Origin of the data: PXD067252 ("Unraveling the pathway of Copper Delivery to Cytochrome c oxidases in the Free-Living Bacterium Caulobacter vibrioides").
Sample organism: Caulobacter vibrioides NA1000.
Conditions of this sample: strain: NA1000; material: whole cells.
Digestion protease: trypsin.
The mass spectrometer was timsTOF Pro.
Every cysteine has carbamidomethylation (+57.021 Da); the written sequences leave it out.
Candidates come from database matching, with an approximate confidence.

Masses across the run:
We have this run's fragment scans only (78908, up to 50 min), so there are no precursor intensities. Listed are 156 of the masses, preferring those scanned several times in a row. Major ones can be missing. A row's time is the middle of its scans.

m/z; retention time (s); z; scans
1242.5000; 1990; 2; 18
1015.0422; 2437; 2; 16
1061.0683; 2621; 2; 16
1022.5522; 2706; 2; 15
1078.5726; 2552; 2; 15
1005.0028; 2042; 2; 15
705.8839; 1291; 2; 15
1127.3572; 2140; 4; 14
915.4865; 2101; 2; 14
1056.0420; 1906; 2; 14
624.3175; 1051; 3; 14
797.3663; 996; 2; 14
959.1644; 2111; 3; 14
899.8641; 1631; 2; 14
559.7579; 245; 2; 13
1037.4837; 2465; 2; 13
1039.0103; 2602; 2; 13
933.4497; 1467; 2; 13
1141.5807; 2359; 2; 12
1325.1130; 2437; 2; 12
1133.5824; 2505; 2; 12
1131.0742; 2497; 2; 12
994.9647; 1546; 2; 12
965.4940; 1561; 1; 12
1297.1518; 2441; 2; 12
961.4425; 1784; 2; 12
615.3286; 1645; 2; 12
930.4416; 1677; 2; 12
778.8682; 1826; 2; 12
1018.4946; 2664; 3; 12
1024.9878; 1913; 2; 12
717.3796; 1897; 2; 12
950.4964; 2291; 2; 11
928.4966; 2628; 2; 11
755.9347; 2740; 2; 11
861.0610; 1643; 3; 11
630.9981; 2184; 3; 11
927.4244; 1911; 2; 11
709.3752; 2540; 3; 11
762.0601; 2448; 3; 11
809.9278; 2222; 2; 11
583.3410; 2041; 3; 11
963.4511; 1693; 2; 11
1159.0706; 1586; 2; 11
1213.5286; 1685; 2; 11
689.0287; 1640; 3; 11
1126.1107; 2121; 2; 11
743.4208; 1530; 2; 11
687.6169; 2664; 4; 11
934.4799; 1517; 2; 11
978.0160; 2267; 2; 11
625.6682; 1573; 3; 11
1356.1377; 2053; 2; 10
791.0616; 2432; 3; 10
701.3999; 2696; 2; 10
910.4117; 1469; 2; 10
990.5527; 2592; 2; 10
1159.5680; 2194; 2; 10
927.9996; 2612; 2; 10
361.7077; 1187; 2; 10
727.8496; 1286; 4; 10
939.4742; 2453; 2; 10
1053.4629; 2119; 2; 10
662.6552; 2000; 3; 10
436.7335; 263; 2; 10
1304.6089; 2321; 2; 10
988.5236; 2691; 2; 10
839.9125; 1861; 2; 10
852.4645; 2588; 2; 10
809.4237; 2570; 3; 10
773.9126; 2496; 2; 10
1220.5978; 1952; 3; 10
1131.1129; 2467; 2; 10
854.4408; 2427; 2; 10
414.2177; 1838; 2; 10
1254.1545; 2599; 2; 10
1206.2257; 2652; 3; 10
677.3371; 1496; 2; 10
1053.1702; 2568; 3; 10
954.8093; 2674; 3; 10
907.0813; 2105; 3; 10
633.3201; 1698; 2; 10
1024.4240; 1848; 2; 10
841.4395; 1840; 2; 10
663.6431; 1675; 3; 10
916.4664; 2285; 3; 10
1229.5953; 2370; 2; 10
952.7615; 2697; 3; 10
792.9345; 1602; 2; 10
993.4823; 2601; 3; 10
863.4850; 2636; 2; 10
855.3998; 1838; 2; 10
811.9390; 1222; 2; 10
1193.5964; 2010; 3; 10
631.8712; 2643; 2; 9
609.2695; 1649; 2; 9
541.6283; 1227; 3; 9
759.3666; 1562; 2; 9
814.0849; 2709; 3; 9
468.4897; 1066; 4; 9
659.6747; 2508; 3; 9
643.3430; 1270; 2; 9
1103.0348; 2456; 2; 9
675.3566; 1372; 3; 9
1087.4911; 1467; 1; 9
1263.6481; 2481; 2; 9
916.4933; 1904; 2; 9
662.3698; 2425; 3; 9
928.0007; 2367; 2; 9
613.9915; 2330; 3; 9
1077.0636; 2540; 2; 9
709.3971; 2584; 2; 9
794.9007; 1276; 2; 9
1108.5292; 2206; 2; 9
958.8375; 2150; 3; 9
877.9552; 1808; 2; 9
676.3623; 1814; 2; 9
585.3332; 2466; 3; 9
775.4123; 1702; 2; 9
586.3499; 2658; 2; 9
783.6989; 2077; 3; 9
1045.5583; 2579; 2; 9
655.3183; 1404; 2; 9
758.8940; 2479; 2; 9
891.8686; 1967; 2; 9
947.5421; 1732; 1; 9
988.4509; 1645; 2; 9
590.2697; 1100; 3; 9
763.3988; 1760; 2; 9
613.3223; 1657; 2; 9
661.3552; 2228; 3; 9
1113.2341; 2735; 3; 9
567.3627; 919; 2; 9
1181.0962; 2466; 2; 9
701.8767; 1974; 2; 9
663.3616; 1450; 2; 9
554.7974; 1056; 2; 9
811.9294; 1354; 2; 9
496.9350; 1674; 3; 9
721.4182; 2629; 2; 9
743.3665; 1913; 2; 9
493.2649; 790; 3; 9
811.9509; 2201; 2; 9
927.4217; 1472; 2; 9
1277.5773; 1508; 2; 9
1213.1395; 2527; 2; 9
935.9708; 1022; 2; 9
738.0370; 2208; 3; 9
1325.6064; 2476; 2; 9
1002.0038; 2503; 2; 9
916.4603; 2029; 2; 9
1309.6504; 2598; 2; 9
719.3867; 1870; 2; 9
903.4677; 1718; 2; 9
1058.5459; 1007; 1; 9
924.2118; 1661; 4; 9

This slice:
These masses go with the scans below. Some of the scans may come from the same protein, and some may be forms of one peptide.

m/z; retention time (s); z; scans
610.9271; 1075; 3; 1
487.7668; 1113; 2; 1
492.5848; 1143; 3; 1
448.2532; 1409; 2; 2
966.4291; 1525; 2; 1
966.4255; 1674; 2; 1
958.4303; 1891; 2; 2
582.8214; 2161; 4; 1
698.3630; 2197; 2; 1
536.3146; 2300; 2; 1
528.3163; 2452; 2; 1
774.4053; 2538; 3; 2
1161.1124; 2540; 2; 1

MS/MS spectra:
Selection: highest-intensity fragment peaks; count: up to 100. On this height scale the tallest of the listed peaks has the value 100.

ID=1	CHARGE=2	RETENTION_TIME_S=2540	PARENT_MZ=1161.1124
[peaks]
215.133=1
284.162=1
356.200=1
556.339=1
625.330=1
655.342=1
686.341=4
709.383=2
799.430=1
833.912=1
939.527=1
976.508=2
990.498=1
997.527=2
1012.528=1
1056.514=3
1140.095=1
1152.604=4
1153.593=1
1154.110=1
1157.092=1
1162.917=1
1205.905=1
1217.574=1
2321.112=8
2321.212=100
Fragment matches:
| m/z | ion |
|---|---|
| 686.341 | y(5) |
| 799.430 | y(6) +L |
| 1056.514 | y(8) +PC |
| 655.342 | b(7) |
| 1152.604 | b(12) |
| 284.162 | b(3)-H2O |
| 2321.212 | p |
Top hit: TLSAPNALAVVDLPCLPNHYR, good

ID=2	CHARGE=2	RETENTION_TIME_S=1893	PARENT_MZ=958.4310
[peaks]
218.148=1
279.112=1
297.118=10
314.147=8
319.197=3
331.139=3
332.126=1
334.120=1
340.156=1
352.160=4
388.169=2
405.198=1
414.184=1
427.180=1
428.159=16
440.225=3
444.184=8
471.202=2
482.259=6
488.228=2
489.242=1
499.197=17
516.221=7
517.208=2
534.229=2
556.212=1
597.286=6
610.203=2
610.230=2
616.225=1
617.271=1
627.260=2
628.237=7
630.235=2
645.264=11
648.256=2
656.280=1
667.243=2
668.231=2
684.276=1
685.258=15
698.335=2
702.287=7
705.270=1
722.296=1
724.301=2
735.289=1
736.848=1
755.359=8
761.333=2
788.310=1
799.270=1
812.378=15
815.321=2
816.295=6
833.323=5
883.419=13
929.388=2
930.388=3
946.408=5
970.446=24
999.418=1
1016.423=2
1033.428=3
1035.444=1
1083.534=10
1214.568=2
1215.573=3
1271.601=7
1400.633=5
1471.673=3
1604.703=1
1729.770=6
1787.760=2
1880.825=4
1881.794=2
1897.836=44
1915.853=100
Fragment matches:
| m/z | ion |
|---|---|
| 218.148 | y(2) +AK |
| 319.197 | y(3) +T |
| 482.259 | y(4) +Y |
| 597.286 | y(5) +D |
| 698.335 | y(6) +T |
| 755.359 | y(7) +G |
| 812.378 | y(8) +G |
| 883.419 | y(9) +A |
| 970.446 | y(10) +S |
| 1083.534 | y(11) +L |
| 1214.568 | y(12) +M |
| 1271.601 | y(13) +G |
| 1400.633 | y(14) +E |
| 1471.673 | y(15) +A |
| 314.147 | b(3) +QGQ |
| 516.221 | b(5) +MA |
| 645.264 | b(6) +E |
| 702.287 | b(7) +G |
| 833.323 | b(8) +M |
| 946.408 | b(9) +L |
| 1033.428 | b(10) +S |
| 297.118 | b(3)-NH3 |
| 427.180 | b(4)-H2O |
| 428.159 | b(4)-NH3 |
| 499.197 | b(5)-NH3 |
| 627.260 | b(6)-H2O |
| 628.237 | b(6)-NH3 |
| 684.276 | b(7)-H2O |
| 685.258 | b(7)-NH3 |
| 815.321 | b(8)-H2O |
| 816.295 | b(8)-NH3 |
| 929.388 | b(9)-NH3 |
| 1016.423 | b(10)-NH3 |
| 488.228 | a(5) |
| 617.271 | a(6) |
| 1915.853 | p |
| 332.126 | internal MAE |
| 930.388 | b(9)-NH3 isotope |
Top hit: QGQMAEGMLSAGGTDYTAK, firm

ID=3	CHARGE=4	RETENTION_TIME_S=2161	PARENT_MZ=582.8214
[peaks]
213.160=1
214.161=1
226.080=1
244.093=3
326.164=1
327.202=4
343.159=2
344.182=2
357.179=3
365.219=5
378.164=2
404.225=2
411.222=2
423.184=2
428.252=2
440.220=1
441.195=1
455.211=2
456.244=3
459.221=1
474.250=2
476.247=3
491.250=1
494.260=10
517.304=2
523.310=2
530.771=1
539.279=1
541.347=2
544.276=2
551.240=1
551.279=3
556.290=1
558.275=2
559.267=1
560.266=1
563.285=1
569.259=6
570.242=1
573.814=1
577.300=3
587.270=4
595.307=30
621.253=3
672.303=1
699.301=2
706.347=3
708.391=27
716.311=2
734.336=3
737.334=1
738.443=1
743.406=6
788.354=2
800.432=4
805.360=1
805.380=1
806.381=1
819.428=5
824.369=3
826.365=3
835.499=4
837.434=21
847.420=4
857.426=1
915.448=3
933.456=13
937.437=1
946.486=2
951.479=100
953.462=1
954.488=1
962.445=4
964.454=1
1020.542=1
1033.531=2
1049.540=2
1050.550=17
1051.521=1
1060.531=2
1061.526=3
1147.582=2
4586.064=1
Fragment matches:
| m/z | ion |
|---|---|
| 800.432 | y(15) 2+ |
| 559.267 | b(5) |
| 857.426 | b(16) 2+ |
| 1020.542 | b(19) 2+ +AVR |
| 440.220 | b(4)-H2O |
| 441.195 | b(4)-NH3 |
Top hit: SQLETAVMNLAVNARDAVRAAK, tentative

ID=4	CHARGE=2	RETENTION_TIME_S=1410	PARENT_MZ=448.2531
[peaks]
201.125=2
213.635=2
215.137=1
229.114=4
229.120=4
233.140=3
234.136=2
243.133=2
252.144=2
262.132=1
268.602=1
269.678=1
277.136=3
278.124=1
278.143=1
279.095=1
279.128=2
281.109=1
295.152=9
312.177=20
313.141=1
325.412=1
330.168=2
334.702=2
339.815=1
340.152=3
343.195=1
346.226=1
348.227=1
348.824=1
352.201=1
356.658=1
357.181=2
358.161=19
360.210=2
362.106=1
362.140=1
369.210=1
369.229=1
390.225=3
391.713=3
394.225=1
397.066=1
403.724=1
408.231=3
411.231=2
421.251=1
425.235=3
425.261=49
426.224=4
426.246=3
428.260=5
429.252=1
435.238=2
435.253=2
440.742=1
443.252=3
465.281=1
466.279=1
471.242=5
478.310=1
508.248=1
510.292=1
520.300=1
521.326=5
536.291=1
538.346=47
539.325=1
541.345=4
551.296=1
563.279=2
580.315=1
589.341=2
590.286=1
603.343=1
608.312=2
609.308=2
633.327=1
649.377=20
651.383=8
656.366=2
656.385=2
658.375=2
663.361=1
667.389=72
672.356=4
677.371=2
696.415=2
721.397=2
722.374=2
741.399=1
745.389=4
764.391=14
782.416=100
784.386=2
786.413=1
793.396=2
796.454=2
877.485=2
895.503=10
Fragment matches:
| m/z | ion |
|---|---|
| 312.177 | y(2) +HR |
| 425.261 | y(3) +L |
| 538.346 | y(4) +L |
| 269.678 | y(4) 2+ |
| 667.389 | y(5) +E |
| 782.416 | y(6) +D |
| 391.713 | y(6) 2+ |
| 229.120 | b(2) +LD |
| 358.161 | b(3) +E |
| 471.242 | b(4) +L |
| 721.397 | b(6) +LH |
| 295.152 | y(2)-NH3 |
| 408.231 | y(3)-NH3 |
| 521.326 | y(4)-NH3 |
| 649.377 | y(5)-H2O |
| 340.152 | b(3)-H2O |
| 201.125 | a(2) |
| 330.168 | a(3) |
| 443.252 | a(4) |
| 895.503 | p |
| 215.137 | internal EL-CO |
| 243.133 | internal EL |
Top hit: LDELLHR, firm

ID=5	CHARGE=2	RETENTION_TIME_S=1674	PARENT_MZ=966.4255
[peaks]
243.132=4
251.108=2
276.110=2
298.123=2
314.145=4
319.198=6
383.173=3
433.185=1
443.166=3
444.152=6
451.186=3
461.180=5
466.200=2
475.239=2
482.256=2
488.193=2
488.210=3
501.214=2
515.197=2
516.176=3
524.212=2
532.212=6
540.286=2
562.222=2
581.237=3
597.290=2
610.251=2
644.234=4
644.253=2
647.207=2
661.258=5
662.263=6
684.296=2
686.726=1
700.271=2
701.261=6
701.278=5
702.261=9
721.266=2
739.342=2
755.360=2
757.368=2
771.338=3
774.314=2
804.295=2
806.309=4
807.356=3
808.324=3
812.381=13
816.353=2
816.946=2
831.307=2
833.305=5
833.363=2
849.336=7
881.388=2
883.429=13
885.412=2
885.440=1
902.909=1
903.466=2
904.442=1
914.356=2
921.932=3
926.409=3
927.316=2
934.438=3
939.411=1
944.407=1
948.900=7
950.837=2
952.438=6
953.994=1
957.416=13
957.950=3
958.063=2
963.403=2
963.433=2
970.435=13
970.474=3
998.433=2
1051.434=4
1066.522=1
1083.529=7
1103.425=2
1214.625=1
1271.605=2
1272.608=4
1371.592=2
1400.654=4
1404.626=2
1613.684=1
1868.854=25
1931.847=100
Compared with scan 2, the neutral mass is about 15.99 Da heavier. The peaks in common include that scan's y(5), y(7), y(8), y(9), y(10), y(11), y(13) and y(14). Moved by the same mass: scan 2's b(5) to 532.212, b(6) to 661.258.
Fragment matches:
| m/z | ion |
|---|---|
| 319.198 | y(3) +TAK |
| 482.256 | y(4) +Y |
| 597.290 | y(5) +D |
| 755.360 | y(7) +GT |
| 812.381 | y(8) +G |
| 883.429 | y(9) +A |
| 970.435 | y(10) +S |
| 1083.529 | y(11) +L |
| 1271.605 | y(13) +GM |
| 1400.654 | y(14) +E |
| 314.145 | b(3) +QGQ |
| 461.180 | b(4) +M[Oxidation] |
| 532.212 | b(5) +A |
| 661.258 | b(6) +E |
| 849.336 | b(8) +GM |
| 1613.684 | b(16) |
| 952.438 | y(10)-H2O |
| 1066.522 | y(11)-NH3 |
| 443.166 | b(4)-H2O |
| 444.152 | b(4)-NH3 |
| 515.197 | b(5)-NH3 |
| 644.234 | b(6)-NH3 |
| 700.271 | b(7)-H2O |
| 701.261 | b(7)-NH3 |
| 831.307 | b(8)-H2O |
| 944.407 | b(9)-H2O |
| 433.185 | a(4) |
| 957.416 | p-H2O 2+ |
| 1931.847 | p |
| 451.186 | internal DYTA |
Top hit: QGQM[Oxidation]AEGMLSAGGTDYTAK, firm

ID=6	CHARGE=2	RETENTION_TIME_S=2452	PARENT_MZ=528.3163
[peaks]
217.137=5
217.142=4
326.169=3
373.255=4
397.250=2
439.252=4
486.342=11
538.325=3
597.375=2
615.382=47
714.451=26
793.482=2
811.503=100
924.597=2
Fragment matches:
| m/z | ion |
|---|---|
| 373.255 | y(3) +VVR |
| 486.342 | y(4) +L |
| 615.382 | y(5) +E |
| 714.451 | y(6) +V |
| 811.503 | y(7) +P |
| 924.597 | y(8) +L |
| 597.375 | y(5)-H2O |
| 397.250 | y(7)-H2O 2+ |
| 217.137 | a(2) |
| 326.169 | internal PVE |
| 439.252 | internal LPVE |
| 538.325 | internal PVELV |
Top hit: MLPVELVVR, firm

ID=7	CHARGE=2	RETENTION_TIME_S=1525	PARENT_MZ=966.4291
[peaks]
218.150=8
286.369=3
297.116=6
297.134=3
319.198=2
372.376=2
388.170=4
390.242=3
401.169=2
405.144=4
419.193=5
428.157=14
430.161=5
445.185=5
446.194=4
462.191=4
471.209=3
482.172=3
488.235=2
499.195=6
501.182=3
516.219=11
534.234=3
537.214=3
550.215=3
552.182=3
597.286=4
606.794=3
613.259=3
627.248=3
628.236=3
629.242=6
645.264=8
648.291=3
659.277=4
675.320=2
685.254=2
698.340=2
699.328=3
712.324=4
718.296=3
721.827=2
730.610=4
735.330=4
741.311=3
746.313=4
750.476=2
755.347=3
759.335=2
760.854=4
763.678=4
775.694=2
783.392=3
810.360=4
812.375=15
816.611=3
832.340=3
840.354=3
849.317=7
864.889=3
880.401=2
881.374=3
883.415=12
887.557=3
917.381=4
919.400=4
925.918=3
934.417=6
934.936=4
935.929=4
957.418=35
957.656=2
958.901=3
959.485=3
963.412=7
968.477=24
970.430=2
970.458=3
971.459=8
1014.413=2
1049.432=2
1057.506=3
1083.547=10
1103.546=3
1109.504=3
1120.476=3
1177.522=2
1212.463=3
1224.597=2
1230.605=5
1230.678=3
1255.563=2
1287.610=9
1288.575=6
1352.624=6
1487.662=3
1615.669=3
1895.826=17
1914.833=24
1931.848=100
The same precursor as scan 5, but 2 min earlier. A modification may sit on another residue here, which would move the fragments between the two sites. Shared peaks include scan 5's b(8), y(3), y(5), y(7), y(8), y(9) and y(11).
Fragment matches:
| m/z | ion |
|---|---|
| 218.150 | y(2) +AK |
| 319.198 | y(3) +T |
| 597.286 | y(5) +DY |
| 698.340 | y(6) +T |
| 755.347 | y(7) +G |
| 812.375 | y(8) +G |
| 883.415 | y(9) +A |
| 970.458 | y(10) +S |
| 1083.547 | y(11) +L |
| 1287.610 | y(13) +GM[Oxidation] |
| 1487.662 | y(15) +AE |
| 445.185 | b(4) |
| 516.219 | b(5) +A |
| 645.264 | b(6) +E |
| 849.317 | b(8) +GM[Oxidation] |
| 1049.432 | b(10) +LS |
| 1120.476 | b(11) +A |
| 1352.624 | y(14)-CH4SO |
| 735.330 | y(15)-H2O 2+ |
| 864.889 | y(17)-H2O 2+ |
| 297.116 | b(3)-NH3 |
| 428.157 | b(4)-NH3 |
| 499.195 | b(5)-NH3 |
| 627.248 | b(6)-H2O |
| 628.236 | b(6)-NH3 |
| 685.254 | b(7)-NH3 |
| 957.418 | p-H2O 2+ |
| 1931.848 | p |
| 405.144 | internal AEGM[Oxidation] |
| 419.193 | internal M[Oxidation]LSA |
Top hit: QGQMAEGM[Oxidation]LSAGGTDYTAK, firm

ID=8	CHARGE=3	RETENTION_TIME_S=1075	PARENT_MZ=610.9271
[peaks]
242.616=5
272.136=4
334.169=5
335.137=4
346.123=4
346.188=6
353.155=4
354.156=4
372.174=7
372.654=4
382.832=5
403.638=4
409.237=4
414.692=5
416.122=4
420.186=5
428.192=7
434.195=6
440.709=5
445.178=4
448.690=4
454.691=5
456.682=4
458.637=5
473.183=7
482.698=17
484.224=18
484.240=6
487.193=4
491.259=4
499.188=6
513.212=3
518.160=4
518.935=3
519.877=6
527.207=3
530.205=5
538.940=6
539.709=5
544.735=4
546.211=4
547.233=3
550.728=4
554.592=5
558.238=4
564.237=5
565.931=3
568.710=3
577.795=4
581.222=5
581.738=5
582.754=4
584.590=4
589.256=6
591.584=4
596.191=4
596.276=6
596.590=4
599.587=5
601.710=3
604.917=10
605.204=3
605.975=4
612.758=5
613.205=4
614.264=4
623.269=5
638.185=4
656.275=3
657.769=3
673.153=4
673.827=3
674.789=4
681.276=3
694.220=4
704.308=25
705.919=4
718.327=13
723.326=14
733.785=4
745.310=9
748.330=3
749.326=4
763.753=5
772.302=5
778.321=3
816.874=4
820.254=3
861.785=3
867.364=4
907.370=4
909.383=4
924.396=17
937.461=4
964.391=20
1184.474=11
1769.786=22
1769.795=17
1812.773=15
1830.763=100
Fragment matches:
| m/z | ion |
|---|---|
| 484.224 | y(4) |
| 242.616 | y(4) 2+ |
| 704.308 | y(6) +GY |
| 867.364 | y(7) +Y |
| 434.195 | y(7) 2+ |
| 924.396 | y(8) +G |
| 372.654 | b(6) 2+ |
| 907.370 | b(7) +Y |
| 964.391 | b(8) +G |
| 482.698 | b(8) 2+ |
| 564.237 | b(9) 2+ +Y |
| 1184.474 | b(10) +G |
| 272.136 | y(2)-H2O |
| 335.137 | b(5)-H2O 2+ |
| 445.178 | b(7)-H2O 2+ |
| 604.917 | p-H2O 3+ |
| 1830.763 | p |
Top hit: HDRDYGYGYGYGHDR, good

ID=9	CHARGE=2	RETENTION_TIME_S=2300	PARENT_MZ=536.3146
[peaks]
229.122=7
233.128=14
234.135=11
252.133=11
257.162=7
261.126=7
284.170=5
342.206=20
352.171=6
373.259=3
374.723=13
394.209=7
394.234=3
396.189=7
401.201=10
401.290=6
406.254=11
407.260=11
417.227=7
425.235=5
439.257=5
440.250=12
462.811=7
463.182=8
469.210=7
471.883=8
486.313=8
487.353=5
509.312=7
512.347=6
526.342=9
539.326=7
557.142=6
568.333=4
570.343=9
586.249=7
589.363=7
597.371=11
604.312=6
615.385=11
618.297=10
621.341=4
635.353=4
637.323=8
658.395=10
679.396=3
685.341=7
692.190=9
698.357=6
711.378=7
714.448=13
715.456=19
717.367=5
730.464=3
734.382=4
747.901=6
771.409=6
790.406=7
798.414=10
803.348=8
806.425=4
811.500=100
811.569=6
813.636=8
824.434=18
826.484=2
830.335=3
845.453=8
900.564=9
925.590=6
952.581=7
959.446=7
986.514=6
Relative to scan 6, the neutral mass is about 16.00 Da heavier. Shared peaks include scan 6's y(5), y(6) and y(7).
Fragment matches:
| m/z | ion |
|---|---|
| 615.385 | y(5) |
| 714.448 | y(6) +V |
| 811.500 | y(7) +P |
| 406.254 | y(7) 2+ |
| 261.126 | b(2) +M[Oxidation]L |
| 257.162 | y(2)-NH3 |
| 597.371 | y(5)-H2O |
| 233.128 | a(2) |
| 439.257 | internal LPVE |
Top hit: M[Oxidation]LPVELVVR, firm

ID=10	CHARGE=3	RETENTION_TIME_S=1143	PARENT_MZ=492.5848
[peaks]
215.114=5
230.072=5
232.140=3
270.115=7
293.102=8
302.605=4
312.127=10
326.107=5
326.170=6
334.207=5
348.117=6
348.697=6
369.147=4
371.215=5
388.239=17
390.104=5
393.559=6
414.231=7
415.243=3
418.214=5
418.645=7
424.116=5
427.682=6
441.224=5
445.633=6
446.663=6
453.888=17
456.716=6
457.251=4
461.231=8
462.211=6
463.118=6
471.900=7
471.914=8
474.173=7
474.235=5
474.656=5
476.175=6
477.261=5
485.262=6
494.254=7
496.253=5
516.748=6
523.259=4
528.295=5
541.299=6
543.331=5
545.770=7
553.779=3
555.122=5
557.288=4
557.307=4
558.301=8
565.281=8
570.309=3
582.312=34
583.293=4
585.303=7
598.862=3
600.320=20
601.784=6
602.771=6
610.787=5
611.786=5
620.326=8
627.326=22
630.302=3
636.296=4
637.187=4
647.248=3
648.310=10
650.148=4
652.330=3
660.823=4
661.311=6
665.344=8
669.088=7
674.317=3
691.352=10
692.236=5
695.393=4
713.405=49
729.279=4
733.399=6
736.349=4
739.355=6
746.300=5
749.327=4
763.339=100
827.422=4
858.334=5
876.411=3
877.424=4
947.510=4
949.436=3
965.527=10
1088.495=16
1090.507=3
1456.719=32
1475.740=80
Fragment matches:
| m/z | ion |
|---|---|
| 388.239 | y(3) +GRR |
| 600.320 | y(5) +PD |
| 713.405 | y(6) +L |
| 496.253 | y(8) 2+ +YD |
| 610.787 | y(10) 2+ +DN |
| 648.310 | b(5) |
| 763.339 | b(6) +D |
| 876.411 | b(7) +L |
| 1088.495 | b(9) +PD |
| 371.215 | y(3)-NH3 |
| 485.262 | y(4)-H2O |
| 582.312 | y(5)-H2O |
| 583.293 | y(5)-NH3 |
| 695.393 | y(6)-H2O |
| 348.697 | y(6)-NH3 2+ |
| 601.784 | y(10)-H2O 2+ |
| 630.302 | b(5)-H2O |
| 746.300 | b(6)-NH3 |
| 1475.740 | p |
| 326.170 | internal DLP |
Top hit: VRDNYDLPDGRR, firm

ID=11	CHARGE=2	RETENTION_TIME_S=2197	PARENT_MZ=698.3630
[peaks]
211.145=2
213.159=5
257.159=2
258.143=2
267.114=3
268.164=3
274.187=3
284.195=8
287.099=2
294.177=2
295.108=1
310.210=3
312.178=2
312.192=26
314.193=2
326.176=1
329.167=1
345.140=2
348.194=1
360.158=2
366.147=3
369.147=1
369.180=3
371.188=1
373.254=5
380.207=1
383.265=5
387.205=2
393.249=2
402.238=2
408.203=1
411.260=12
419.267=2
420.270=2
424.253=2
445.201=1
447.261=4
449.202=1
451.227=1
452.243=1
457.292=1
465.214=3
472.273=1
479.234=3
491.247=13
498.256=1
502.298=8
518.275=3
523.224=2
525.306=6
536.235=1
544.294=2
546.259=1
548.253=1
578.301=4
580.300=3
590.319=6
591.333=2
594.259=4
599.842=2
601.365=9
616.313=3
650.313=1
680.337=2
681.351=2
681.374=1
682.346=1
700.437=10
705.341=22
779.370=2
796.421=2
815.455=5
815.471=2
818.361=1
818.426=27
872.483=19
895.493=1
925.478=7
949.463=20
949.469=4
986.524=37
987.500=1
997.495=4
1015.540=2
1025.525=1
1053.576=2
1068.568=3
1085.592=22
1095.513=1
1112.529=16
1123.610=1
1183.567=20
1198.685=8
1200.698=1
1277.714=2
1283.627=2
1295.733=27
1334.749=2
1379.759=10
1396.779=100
Fragment matches:
| m/z | ion |
|---|---|
| 491.247 | y(4) |
| 590.319 | y(5) +V |
| 705.341 | y(6) +D |
| 818.426 | y(7) +I |
| 949.463 | y(8) +M |
| 1112.529 | y(9) +Y |
| 1183.567 | y(10) +A |
| 213.159 | b(2) +LV |
| 284.195 | b(3) +A |
| 447.261 | b(4) +Y |
| 578.301 | b(5) +M |
| 257.159 | y(2)-H2O |
| 258.143 | y(2)-NH3 |
| 1095.513 | y(9)-NH3 |
| 548.253 | y(9)-NH3 2+ |
| 419.267 | a(4) |
| 345.140 | internal SEQ |
| 360.158 | internal MID |
| 366.147 | internal AYM |
| 465.214 | internal VAYM |
| 479.234 | internal AYMI |
| 523.224 | internal YMID |
Top hit: LVAYMIDVSEQK, firm

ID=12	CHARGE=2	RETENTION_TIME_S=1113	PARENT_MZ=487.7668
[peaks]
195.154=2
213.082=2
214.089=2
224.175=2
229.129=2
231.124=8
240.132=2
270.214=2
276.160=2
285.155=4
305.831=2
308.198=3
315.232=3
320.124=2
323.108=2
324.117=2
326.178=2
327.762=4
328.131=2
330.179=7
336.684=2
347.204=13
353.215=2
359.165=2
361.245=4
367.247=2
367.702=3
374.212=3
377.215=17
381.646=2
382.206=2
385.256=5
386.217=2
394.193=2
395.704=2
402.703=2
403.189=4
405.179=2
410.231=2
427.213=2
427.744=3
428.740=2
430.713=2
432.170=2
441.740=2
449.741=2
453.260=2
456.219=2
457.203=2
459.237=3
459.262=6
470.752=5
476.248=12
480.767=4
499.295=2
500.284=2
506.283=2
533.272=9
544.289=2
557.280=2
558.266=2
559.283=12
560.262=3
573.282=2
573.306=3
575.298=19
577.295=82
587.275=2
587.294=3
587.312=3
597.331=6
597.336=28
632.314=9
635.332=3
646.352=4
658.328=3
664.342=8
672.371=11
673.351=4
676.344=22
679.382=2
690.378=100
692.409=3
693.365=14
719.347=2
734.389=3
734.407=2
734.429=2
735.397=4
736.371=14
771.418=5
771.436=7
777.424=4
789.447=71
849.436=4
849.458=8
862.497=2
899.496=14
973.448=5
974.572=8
Fragment matches:
| m/z | ion |
|---|---|
| 347.204 | y(3) +TAR |
| 476.248 | y(4) +E |
| 577.295 | y(5) +T |
| 690.378 | y(6) +L |
| 789.447 | y(7) +V |
| 459.262 | y(8) 2+ +Q |
| 285.155 | b(3) +GQV |
| 229.129 | y(2)-NH3 |
| 330.179 | y(3)-NH3 |
| 559.283 | y(5)-H2O |
| 560.262 | y(5)-NH3 |
| 672.371 | y(6)-H2O |
| 673.351 | y(6)-NH3 |
| 336.684 | y(6)-H2O 2+ |
| 771.436 | y(7)-H2O |
| 899.496 | y(8)-H2O |
Top hit: GQVLTETAR, firm

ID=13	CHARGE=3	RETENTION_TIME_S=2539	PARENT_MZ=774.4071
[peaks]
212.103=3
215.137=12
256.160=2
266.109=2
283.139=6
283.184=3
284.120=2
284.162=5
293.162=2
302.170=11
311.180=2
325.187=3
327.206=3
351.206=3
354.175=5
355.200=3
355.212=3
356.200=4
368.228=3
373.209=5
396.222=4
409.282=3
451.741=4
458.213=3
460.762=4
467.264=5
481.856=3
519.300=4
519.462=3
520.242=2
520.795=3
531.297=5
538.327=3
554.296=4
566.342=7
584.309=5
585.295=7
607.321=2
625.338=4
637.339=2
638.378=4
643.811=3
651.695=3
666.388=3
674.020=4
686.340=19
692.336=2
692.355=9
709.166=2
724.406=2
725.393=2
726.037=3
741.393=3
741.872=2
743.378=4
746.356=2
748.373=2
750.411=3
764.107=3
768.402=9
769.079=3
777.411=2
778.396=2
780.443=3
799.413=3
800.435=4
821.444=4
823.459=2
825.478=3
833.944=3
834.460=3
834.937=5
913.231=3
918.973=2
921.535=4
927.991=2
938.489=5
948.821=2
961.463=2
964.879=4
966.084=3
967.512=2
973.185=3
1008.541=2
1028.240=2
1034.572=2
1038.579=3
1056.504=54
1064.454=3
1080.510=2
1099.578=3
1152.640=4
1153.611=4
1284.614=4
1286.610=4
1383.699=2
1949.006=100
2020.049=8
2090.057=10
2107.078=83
The same neutral mass as scan 1, in a different charge state and at about the same time. Shared peaks include that scan's y(5), y(6) and y(8).
Fragment matches:
| m/z | ion |
|---|---|
| 686.340 | y(5) |
| 799.413 | y(6) +L |
| 1056.504 | y(8) +PC |
| 585.295 | y(9) 2+ +L |
| 1284.614 | y(10) +D |
| 1383.699 | y(11) +V |
| 692.355 | y(11) 2+ |
| 741.872 | y(12) 2+ +V |
| 777.411 | y(13) 2+ +A |
| 833.944 | y(14) 2+ +L |
| 1949.006 | y(17) +PNA |
| 2020.049 | y(18) +A |
| 674.020 | y(18) 3+ |
| 2107.078 | y(19) +S |
| 215.137 | b(2) +TL |
| 302.170 | b(3) +S |
| 373.209 | b(4) +A |
| 584.309 | b(6) +PN |
| 1152.640 | b(12) |
| 458.213 | y(3)-NH3 |
| 520.242 | y(8)-NH3 2+ |
| 2090.057 | y(19)-NH3 |
| 284.162 | b(3)-H2O |
| 355.200 | b(4)-H2O |
| 637.339 | b(7)-H2O |
| 750.411 | b(8)-H2O |
| 821.444 | b(9)-H2O |
| 768.402 | p-H2O 3+ |
| 212.103 | internal PN |
| 283.139 | internal APN |
| 325.187 | internal LPN |
| 354.175 | internal APNA |
| 396.222 | internal PNAL |
| 467.264 | internal PNALA |
Top hit: TLSAPNALAVVDLPCLPNHYR, firm

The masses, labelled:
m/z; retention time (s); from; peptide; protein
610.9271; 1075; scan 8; HDRDYGYGYGYGHDR; Uncharacterized protein (A0A0H3CCU2)
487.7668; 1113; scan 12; GQVLTETAR; purC2
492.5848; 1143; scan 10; VRDNYDLPDGRR; purC2
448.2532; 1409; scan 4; LDELLHR; cckA
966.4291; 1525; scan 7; QGQMAEGM[Oxidation]LSAGGTDYTAK; cckA
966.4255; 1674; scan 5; QGQM[Oxidation]AEGMLSAGGTDYTAK; cckA
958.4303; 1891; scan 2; QGQMAEGMLSAGGTDYTAK; cckA
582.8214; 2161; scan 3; SQLETAVMNLAVNARDAVRAAK (uncertain); cckA, if the peptide is right
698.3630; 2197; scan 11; LVAYMIDVSEQK; cckA
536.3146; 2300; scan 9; M[Oxidation]LPVELVVR; purC2
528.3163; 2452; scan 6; MLPVELVVR; purC2
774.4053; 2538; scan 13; TLSAPNALAVVDLPCLPNHYR; purC2
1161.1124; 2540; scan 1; TLSAPNALAVVDLPCLPNHYR; purC2

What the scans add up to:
- Scans 1, 6, 9, 10, 12 and 13: 4 peptides of Putative phosphoribosylaminoimidazole-succinocarboxamide synthase 2 (purC2, Q9A3G2). These scans cover residues 2-22, 25-36, 58-66 and 96-104 of its 320 residues.
- Scans 2, 4, 5, 7 and 11: 3 peptides of histidine kinase (cckA, A0A0H3C8Q4). These scans cover residues 137-155, 287-298 and 335-341 of its 691 residues. Scan 3 may belong here too.